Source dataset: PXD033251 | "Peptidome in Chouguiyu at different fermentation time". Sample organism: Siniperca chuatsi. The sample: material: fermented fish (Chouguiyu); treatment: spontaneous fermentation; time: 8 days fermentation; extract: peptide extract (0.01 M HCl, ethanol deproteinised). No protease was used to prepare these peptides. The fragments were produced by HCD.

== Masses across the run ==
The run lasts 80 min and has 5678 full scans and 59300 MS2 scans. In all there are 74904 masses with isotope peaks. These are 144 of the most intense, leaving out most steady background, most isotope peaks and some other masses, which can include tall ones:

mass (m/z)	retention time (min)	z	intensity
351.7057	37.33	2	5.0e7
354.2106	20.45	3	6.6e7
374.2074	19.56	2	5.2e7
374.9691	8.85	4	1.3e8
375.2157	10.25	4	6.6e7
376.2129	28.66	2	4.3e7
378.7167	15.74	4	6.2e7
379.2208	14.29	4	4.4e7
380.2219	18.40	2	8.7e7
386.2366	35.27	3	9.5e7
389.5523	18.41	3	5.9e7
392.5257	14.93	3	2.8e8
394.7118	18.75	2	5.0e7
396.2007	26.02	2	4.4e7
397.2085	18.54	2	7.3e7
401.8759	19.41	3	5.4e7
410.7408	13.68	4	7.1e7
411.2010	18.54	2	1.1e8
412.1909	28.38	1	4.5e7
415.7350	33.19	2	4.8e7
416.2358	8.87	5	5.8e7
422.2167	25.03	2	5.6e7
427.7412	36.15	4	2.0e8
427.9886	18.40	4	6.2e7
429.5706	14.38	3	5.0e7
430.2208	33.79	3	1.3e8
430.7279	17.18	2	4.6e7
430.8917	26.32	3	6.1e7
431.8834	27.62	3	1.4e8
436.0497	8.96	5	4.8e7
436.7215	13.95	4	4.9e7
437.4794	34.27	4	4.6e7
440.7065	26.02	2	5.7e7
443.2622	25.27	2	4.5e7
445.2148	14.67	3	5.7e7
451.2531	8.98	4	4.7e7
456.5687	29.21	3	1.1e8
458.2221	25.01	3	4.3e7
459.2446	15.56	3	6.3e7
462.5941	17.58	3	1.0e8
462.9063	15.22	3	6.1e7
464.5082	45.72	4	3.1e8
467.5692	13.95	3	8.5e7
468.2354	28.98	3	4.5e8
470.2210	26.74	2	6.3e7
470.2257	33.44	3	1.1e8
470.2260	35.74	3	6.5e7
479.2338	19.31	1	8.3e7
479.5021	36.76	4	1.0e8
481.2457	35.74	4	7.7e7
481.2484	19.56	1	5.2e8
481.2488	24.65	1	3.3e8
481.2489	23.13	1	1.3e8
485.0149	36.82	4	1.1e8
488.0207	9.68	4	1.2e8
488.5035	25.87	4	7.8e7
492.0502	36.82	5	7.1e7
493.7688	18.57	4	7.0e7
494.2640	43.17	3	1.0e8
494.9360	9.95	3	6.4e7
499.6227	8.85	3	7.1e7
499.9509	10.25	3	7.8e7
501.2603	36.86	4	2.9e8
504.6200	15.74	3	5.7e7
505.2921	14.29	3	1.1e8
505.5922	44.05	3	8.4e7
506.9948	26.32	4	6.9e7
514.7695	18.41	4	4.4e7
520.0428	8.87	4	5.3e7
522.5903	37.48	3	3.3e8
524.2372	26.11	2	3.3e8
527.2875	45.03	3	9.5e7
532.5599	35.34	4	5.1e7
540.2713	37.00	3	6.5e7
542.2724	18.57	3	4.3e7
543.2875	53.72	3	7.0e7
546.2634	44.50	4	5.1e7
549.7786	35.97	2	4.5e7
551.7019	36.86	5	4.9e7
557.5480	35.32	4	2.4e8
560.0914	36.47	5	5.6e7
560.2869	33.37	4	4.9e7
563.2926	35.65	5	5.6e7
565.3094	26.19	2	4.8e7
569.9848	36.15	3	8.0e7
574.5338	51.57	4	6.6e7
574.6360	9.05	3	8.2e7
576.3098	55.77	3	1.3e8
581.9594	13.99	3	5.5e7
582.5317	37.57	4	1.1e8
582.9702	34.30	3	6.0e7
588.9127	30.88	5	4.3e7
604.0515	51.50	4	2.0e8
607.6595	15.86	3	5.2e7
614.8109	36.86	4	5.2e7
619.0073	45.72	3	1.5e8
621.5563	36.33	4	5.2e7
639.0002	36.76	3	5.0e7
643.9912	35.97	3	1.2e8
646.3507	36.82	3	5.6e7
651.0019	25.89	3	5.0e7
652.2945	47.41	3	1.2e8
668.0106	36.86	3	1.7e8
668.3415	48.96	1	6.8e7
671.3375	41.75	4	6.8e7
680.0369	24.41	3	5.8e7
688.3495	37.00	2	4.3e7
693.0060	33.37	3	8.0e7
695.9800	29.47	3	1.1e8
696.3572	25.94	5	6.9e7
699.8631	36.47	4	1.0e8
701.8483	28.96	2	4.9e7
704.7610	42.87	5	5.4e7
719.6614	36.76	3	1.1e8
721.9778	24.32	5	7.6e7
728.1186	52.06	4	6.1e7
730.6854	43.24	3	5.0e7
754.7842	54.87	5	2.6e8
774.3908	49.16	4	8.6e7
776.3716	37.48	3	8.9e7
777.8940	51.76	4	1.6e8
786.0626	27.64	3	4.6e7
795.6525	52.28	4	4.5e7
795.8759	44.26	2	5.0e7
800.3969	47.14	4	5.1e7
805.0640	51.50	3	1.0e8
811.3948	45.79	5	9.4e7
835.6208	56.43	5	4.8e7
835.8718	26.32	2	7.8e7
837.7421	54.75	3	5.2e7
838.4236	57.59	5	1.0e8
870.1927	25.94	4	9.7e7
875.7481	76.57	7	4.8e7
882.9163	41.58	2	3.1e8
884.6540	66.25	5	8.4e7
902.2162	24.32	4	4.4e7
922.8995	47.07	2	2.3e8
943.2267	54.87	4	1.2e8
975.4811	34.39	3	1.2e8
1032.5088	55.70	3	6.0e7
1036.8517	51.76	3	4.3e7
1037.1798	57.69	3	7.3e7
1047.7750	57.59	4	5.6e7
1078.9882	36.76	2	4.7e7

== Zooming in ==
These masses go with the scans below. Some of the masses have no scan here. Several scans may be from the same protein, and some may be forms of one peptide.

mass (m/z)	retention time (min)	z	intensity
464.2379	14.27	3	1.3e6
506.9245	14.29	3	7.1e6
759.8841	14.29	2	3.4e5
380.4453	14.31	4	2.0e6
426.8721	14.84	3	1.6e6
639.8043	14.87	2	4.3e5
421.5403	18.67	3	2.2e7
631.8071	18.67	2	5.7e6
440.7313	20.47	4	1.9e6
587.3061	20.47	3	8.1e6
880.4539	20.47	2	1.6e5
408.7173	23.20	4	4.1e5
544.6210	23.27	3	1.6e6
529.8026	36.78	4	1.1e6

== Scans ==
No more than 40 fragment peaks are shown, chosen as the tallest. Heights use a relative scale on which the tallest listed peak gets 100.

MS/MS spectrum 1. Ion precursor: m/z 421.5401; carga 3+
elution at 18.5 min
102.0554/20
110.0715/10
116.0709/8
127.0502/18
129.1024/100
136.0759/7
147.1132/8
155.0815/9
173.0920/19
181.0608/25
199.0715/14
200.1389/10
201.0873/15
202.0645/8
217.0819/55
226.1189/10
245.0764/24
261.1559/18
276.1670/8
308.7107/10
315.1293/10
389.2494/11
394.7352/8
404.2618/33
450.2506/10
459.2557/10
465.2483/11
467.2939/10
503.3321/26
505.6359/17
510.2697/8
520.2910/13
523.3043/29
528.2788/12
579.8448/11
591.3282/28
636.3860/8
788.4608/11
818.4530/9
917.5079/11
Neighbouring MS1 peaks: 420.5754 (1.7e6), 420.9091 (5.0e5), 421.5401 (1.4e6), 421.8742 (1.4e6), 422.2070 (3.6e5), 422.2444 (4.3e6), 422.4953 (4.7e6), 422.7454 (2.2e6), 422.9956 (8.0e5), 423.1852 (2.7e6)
Identified fragments: 147.1132: y(1), 261.1559: y(3), 389.2494: y(4), 520.2910: y(5), 591.3282: y(6), 818.4530: y(8), 245.0764: b(2), 129.1024: y(1)-18, 465.2483: y(9)-18(2+), 217.0819: a(2), 315.1293: AEN internal, 102.0554: immonium E
Rank 1: DEAENLAMKGGK, near certain
From: Fast skeletal muscle myosin heavy chain isoform 3 (G0YU50, Siniperca chuatsi)

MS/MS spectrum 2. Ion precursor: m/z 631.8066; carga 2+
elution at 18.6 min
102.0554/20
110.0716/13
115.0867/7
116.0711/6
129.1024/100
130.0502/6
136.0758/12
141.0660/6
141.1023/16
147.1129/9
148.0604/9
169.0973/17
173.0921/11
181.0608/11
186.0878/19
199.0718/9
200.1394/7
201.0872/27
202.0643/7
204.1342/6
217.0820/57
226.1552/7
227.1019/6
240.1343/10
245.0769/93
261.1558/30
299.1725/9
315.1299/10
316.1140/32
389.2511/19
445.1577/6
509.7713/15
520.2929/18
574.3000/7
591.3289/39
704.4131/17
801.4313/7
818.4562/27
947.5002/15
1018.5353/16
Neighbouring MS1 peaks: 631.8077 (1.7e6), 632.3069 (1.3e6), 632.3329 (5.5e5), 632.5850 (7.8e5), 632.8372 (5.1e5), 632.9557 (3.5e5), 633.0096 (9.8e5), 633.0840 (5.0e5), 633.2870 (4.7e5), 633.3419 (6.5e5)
The same neutral mass as scan 1, at another charge and at about the same time. The peaks in common include scan 1's b(2), y(1), y(3), y(4), y(5), y(6) and y(8).
Identified fragments: 147.1129: y(1), 204.1342: y(2), 261.1558: y(3), 389.2511: y(4), 520.2929: y(5), 591.3289: y(6), 704.4131: y(7), 818.4562: y(8), 947.5002: y(9), 1018.5353: y(10), 509.7713: y(10)(2+), 245.0769: b(2), 316.1140: b(3), 445.1577: b(4), 129.1024: y(1)-18, 801.4313: y(8)-17, 217.0820: a(2), 173.0921: EA-28 internal, 201.0872: EA internal, 299.1725: NLA internal, 315.1299: AEN internal, 102.0554: immonium E
Rank 1: DEAENLAMKGGK, near certain
From: Fast skeletal muscle myosin heavy chain isoform 3 (G0YU50, Siniperca chuatsi)

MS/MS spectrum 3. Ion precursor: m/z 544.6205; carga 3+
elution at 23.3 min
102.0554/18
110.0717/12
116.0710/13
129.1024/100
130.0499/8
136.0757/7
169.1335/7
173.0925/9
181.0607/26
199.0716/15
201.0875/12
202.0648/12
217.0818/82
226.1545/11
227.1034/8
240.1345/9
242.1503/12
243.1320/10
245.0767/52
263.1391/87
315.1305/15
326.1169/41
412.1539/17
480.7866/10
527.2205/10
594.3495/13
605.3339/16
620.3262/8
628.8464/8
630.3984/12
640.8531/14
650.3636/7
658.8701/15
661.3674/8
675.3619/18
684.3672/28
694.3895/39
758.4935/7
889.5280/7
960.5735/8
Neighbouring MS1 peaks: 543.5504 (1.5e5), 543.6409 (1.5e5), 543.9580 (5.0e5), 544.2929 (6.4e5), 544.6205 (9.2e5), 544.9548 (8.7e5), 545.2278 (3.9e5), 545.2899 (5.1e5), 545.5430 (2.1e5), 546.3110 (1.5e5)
Relative to scan 2, this peptide measures about 369.24 Da heavier. Recurring here: that scan's b(2). Moved by the same mass, divided by the ion's charge: scan 2's y(3) to 630.3984 (y(6) here), y(4) to 758.4935 (y(7) here), y(5) to 889.5280 (y(8) here), y(6) to 960.5735 (y(9) here), y(10)(2+) to 694.3895 (y(13)(2+) here).
Identified fragments: 630.3984: y(6), 758.4935: y(7), 889.5280: y(8), 960.5735: y(9), 480.7866: y(9)(2+), 594.3495: y(11)(2+), 658.8701: y(12)(2+), 694.3895: y(13)(2+), 245.0767: b(2), 242.1503: y(2)-18, 243.1320: y(2)-17, 650.3636: y(12)-17(2+), 217.0818: a(2), 315.1305: AEN internal, 102.0554: immonium E
Rank 1: DEAENLAMKGGKKQL, near certain
From: Fast skeletal muscle myosin heavy chain isoform 3 (G0YU50, Siniperca chuatsi)

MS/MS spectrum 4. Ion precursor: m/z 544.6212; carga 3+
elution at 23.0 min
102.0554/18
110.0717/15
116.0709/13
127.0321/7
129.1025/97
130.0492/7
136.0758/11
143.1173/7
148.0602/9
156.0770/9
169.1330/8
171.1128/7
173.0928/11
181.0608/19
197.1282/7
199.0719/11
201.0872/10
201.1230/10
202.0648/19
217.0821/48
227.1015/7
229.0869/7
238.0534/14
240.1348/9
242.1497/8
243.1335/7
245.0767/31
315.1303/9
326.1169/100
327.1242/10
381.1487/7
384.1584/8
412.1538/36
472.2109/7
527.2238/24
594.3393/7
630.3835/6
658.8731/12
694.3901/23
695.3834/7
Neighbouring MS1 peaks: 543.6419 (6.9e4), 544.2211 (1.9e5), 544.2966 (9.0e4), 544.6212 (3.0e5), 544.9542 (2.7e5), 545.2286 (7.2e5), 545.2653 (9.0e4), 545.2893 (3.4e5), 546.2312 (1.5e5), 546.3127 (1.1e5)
The same precursor as scan 3 and at about the same time. Shared peaks include that scan's b(2), y(6), y(11)(2+), y(12)(2+) and y(13)(2+).
Identified fragments: 630.3835: y(6), 594.3393: y(11)(2+), 658.8731: y(12)(2+), 694.3901: y(13)(2+), 245.0767: b(2), 242.1497: y(2)-18, 243.1335: y(2)-17, 217.0821: a(2), 102.0554: immonium E
Rank 1: DEAENLAMKGGKKQL, very likely
From: Fast skeletal muscle myosin heavy chain isoform 3 (G0YU50, Siniperca chuatsi)

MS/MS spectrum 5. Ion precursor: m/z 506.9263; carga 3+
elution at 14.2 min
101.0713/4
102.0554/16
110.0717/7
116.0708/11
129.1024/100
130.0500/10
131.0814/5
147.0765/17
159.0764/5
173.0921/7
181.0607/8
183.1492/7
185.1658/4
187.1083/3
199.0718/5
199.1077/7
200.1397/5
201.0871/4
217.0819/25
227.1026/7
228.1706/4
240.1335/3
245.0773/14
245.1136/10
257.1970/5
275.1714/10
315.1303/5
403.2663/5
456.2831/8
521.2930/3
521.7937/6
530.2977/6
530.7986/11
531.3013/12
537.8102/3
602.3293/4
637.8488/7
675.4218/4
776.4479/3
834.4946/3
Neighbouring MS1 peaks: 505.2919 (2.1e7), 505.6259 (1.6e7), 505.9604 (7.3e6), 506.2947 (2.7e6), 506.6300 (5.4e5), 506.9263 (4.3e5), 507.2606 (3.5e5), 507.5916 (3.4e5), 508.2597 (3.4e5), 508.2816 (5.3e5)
Compared with scan 3, the neutral mass is about 113.08 Da lighter. The peaks in common include that scan's b(2). Moved by the same mass, divided by the ion's charge: scan 3's y(8) to 776.4479 (y(7) here), y(11)(2+) to 537.8102 (y(10)(2+) here), y(12)(2+) to 602.3293 (y(11)(2+) here), y(13)(2+) to 637.8488 (y(12)(2+) here).
Identified fragments: 147.0765: y(1), 275.1714: y(2), 403.2663: y(3), 776.4479: y(7), 537.8102: y(10)(2+), 602.3293: y(11)(2+), 637.8488: y(12)(2+), 245.0773: b(2), 130.0500: y(1)-17, 217.0819: a(2), 315.1303: AEN internal, 101.0713: immonium Q, 102.0554: immonium E
Rank 1: DEAENLAMKGGKKQ, near certain
From: Fast skeletal muscle myosin heavy chain isoform 3 (G0YU50, Siniperca chuatsi)

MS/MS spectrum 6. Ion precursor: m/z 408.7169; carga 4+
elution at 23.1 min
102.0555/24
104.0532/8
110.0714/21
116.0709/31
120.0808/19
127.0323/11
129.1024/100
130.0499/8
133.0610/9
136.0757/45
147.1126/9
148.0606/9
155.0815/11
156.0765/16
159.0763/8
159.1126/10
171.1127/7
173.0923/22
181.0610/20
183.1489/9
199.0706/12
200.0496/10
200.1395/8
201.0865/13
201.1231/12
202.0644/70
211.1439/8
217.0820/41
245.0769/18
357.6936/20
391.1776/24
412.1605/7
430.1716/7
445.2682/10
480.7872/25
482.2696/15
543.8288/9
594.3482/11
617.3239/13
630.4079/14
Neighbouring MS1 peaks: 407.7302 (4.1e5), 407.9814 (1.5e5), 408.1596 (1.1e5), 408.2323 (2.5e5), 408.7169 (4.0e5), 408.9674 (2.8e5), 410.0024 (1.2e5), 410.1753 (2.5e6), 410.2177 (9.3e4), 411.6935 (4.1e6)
The same neutral mass as scan 3, in a different charge state and at about the same time. The peaks in common include scan 3's b(2), y(9)(2+) and y(11)(2+).
Identified fragments: 445.2682: y(8)(2+), 480.7872: y(9)(2+), 594.3482: y(11)(2+), 245.0769: b(2), 217.0820: a(2), 102.0555: immonium E, 104.0532: immonium M
Rank 1: DEAENLAMKGGKKQL, very likely
From: Fast skeletal muscle myosin heavy chain isoform 3 (G0YU50, Siniperca chuatsi)

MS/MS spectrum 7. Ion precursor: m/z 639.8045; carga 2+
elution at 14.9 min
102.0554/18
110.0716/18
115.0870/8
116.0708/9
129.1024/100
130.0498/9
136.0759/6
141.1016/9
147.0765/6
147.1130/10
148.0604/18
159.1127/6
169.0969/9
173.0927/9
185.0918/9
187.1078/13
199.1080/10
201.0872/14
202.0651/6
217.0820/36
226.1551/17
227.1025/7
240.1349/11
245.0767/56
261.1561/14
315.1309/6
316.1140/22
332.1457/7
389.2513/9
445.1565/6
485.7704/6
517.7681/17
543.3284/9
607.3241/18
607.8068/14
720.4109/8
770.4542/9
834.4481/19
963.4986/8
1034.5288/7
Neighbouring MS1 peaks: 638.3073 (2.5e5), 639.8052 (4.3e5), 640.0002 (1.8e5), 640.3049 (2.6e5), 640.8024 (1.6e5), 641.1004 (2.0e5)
Against scan 2, this peptide measures about 16.00 Da heavier. Recurring here: that scan's b(2), b(3), b(4), y(1), y(3) and y(4). Moved by the same mass: that scan's y(6) to 607.3241, y(7) to 720.4109, y(8) to 834.4481, y(9) to 963.4986, y(10) to 1034.5288.
Identified fragments: 147.1130: y(1), 261.1561: y(3), 389.2513: y(4), 607.3241: y(6), 720.4109: y(7), 834.4481: y(8), 963.4986: y(9), 1034.5288: y(10), 517.7681: y(10)(2+), 245.0767: b(2), 316.1140: b(3), 445.1565: b(4), 129.1024: y(1)-18, 187.1078: y(2)-17, 543.3284: y(6)-64, 770.4542: y(8)-64, 485.7704: y(10)-64(2+), 217.0820: a(2), 607.8068: precursor-64(2+), 173.0927: EA-28 internal, 201.0872: EA internal, 315.1309: AEN internal, 102.0554: immonium E
Rank 1: DEAENLAM(ox)KGGK, near certain
From: Fast skeletal muscle myosin heavy chain isoform 3 (G0YU50, Siniperca chuatsi)

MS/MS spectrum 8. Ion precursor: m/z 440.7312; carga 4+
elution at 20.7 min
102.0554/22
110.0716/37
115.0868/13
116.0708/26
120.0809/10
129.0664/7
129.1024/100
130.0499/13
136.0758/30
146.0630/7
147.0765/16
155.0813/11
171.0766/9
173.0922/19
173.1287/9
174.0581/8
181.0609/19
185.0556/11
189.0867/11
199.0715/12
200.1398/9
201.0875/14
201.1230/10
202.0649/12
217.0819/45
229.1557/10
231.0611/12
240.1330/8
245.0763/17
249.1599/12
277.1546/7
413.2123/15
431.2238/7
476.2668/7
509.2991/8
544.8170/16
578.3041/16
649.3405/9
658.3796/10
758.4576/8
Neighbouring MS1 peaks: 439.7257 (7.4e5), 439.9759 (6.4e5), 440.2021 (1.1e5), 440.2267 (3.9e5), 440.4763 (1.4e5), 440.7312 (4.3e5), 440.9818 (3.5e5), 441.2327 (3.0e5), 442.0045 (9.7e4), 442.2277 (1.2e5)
Compared with scan 3, this peptide measures about 128.06 Da heavier. Shared peaks include scan 3's b(2). Shifted by that mass, divided by the ion's charge: scan 3's y(6) to 758.4576 (y(7) here), y(9)(2+) to 544.8170 (y(10)(2+) here), y(11)(2+) to 658.3796 (y(12)(2+) here).
Identified fragments: 147.0765: y(1), 758.4576: y(7), 509.2991: y(9)(2+), 544.8170: y(10)(2+), 658.3796: y(12)(2+), 245.0763: b(2), 129.0664: y(1)-18, 130.0499: y(1)-17, 217.0819: a(2), 102.0554: immonium E
Rank 1: DEAENLAMKGGKKQLQ, very likely
From: Fast skeletal muscle myosin heavy chain isoform 3 (G0YU50, Siniperca chuatsi)

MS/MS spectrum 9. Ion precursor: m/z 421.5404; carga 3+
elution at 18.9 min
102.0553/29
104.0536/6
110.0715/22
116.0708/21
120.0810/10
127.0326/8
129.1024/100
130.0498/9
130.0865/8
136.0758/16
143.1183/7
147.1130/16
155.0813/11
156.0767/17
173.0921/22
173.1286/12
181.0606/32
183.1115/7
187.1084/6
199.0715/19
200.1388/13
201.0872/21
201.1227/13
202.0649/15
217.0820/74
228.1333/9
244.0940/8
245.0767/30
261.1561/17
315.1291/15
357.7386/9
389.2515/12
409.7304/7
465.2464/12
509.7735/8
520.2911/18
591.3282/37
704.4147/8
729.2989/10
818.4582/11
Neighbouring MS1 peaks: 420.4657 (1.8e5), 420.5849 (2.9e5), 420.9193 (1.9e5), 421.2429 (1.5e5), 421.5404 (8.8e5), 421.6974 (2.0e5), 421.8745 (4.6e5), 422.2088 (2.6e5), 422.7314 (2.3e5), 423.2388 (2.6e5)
Same neutral mass as scan 2, at another charge and at about the same time. The peaks in common include scan 2's y(1), y(3), y(4), y(5), y(6), y(7), y(8) and y(10)(2+).
Identified fragments: 147.1130: y(1), 261.1561: y(3), 389.2515: y(4), 520.2911: y(5), 591.3282: y(6), 704.4147: y(7), 818.4582: y(8), 409.7304: y(8)(2+), 509.7735: y(10)(2+), 245.0767: b(2), 129.1024: y(1)-18, 130.0865: y(1)-17, 187.1084: y(2)-17, 465.2464: y(9)-18(2+), 217.0820: a(2), 315.1291: AEN internal, 102.0553: immonium E, 104.0536: immonium M
Rank 1: DEAENLAMKGGK, near certain
From: Fast skeletal muscle myosin heavy chain isoform 3 (G0YU50, Siniperca chuatsi)

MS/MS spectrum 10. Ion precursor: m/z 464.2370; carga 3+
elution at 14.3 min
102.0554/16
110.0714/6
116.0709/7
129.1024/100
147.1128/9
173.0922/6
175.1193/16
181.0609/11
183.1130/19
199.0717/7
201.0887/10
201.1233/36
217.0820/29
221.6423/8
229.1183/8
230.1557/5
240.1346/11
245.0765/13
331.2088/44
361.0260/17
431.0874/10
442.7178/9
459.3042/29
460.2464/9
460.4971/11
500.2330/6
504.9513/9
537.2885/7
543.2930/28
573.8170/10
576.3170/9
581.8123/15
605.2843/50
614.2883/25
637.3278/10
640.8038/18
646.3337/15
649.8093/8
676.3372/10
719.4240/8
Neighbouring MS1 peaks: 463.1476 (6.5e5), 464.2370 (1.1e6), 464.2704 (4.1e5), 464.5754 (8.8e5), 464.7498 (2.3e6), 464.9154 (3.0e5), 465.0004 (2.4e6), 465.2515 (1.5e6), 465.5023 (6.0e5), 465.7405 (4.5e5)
Against scan 9, this peptide measures about 128.09 Da heavier. Shared peaks include scan 9's b(2) and y(1). Shifted by that mass, divided by the ion's charge: that scan's y(6) to 719.4240 (y(7) here), y(10)(2+) to 573.8170 (y(11)(2+) here).
Identified fragments: 147.1128: y(1), 719.4240: y(7), 573.8170: y(11)(2+), 245.0765: b(2), 129.1024: y(1)-18, 614.2883: b(12)-17(2+), 217.0820: a(2), 102.0554: immonium E
Rank 1: DEAENLAMKGGKK, very likely
From: Fast skeletal muscle myosin heavy chain isoform 3 (G0YU50, Siniperca chuatsi)

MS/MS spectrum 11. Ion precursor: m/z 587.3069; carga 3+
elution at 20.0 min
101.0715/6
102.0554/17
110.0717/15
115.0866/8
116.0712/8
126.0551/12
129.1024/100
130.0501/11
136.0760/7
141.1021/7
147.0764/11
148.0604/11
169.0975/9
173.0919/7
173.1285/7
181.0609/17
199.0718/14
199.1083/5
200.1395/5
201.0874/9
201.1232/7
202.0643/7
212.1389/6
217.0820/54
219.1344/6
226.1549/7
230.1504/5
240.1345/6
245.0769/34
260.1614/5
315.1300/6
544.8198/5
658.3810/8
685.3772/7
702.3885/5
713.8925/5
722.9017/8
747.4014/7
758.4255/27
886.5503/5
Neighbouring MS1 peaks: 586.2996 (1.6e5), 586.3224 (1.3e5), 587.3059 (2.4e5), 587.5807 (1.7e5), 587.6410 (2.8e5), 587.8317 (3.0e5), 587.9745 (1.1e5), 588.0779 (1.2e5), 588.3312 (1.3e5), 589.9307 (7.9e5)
Same neutral mass as scan 8, at another charge. Recurring here: scan 8's b(2), y(1), y(10)(2+) and y(12)(2+).
Identified fragments: 147.0764: y(1), 260.1614: y(2), 886.5503: y(8), 544.8198: y(10)(2+), 658.3810: y(12)(2+), 722.9017: y(13)(2+), 758.4255: y(14)(2+), 245.0769: b(2), 130.0501: y(1)-17, 713.8925: y(13)-18(2+), 217.0820: a(2), 315.1300: AEN internal, 101.0715: immonium Q, 102.0554: immonium E
Rank 1: DEAENLAMKGGKKQLQ, very likely
From: Fast skeletal muscle myosin heavy chain isoform 3 (G0YU50, Siniperca chuatsi)

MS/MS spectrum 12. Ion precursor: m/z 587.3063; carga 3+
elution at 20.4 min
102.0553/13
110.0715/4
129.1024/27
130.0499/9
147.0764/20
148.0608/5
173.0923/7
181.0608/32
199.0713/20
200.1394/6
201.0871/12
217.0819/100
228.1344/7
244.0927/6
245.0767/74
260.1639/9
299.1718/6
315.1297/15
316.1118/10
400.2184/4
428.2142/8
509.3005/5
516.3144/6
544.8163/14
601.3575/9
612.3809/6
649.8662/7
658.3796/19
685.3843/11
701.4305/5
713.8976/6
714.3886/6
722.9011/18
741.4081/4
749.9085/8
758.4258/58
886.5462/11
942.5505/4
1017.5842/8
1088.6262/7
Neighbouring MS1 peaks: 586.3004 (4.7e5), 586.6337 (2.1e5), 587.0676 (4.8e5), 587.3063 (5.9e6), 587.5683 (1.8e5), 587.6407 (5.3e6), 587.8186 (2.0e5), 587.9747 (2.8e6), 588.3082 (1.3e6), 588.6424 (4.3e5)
Same neutral mass as scan 8, at another charge and at about the same time. Recurring here: that scan's b(2), y(1), y(9)(2+), y(10)(2+) and y(12)(2+).
Identified fragments: 147.0764: y(1), 260.1639: y(2), 516.3144: y(4), 701.4305: y(6), 886.5462: y(8), 1017.5842: y(9), 509.3005: y(9)(2+), 1088.6262: y(10), 544.8163: y(10)(2+), 601.3575: y(11)(2+), 658.3796: y(12)(2+), 722.9011: y(13)(2+), 758.4258: y(14)(2+), 245.0767: b(2), 316.1118: b(3), 130.0499: y(1)-17, 649.8662: y(12)-17(2+), 713.8976: y(13)-18(2+), 714.3886: y(13)-17(2+), 749.9085: y(14)-17(2+), 217.0819: a(2), 173.0923: EA-28 internal, 200.1394: NL-28 internal, 201.0871: EA internal, 228.1344: NL internal, 244.0927: EN internal, 299.1718: NLA internal, 315.1297: AEN internal, 428.2142: AENL internal, 102.0553: immonium E
Rank 1: DEAENLAMKGGKKQLQ, near certain
From: Fast skeletal muscle myosin heavy chain isoform 3 (G0YU50, Siniperca chuatsi)

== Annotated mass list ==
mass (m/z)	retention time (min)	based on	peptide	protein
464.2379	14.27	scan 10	DEAENLAMKGGKK	Fast skeletal muscle myosin heavy chain isoform 3 (G0YU50)
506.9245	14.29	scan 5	DEAENLAMKGGKKQ	Fast skeletal muscle myosin heavy chain isoform 3 (G0YU50)
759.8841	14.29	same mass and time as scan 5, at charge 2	DEAENLAMKGGKKQ	Fast skeletal muscle myosin heavy chain isoform 3 (G0YU50)
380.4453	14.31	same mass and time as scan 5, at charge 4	DEAENLAMKGGKKQ	Fast skeletal muscle myosin heavy chain isoform 3 (G0YU50)
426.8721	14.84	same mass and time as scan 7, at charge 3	DEAENLAM(ox)KGGK	Fast skeletal muscle myosin heavy chain isoform 3 (G0YU50)
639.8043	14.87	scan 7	DEAENLAM(ox)KGGK	Fast skeletal muscle myosin heavy chain isoform 3 (G0YU50)
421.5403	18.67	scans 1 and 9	DEAENLAMKGGK	Fast skeletal muscle myosin heavy chain isoform 3 (G0YU50)
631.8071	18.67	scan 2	DEAENLAMKGGK	Fast skeletal muscle myosin heavy chain isoform 3 (G0YU50)
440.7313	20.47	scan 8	DEAENLAMKGGKKQLQ	Fast skeletal muscle myosin heavy chain isoform 3 (G0YU50)
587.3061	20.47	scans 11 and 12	DEAENLAMKGGKKQLQ	Fast skeletal muscle myosin heavy chain isoform 3 (G0YU50)
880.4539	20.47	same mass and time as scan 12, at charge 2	DEAENLAMKGGKKQLQ	Fast skeletal muscle myosin heavy chain isoform 3 (G0YU50)
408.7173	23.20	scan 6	DEAENLAMKGGKKQL	Fast skeletal muscle myosin heavy chain isoform 3 (G0YU50)
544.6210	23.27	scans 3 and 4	DEAENLAMKGGKKQL	Fast skeletal muscle myosin heavy chain isoform 3 (G0YU50)
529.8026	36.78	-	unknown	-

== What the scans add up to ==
- Scans 1, 2, 3, 4, 5, 6, 7, 8, 9, 10, 11 and 12: 5 peptides of Fast skeletal muscle myosin heavy chain isoform 3 (G0YU50, Siniperca chuatsi). These scans cover residues 1801-1816 of its 1937 residues.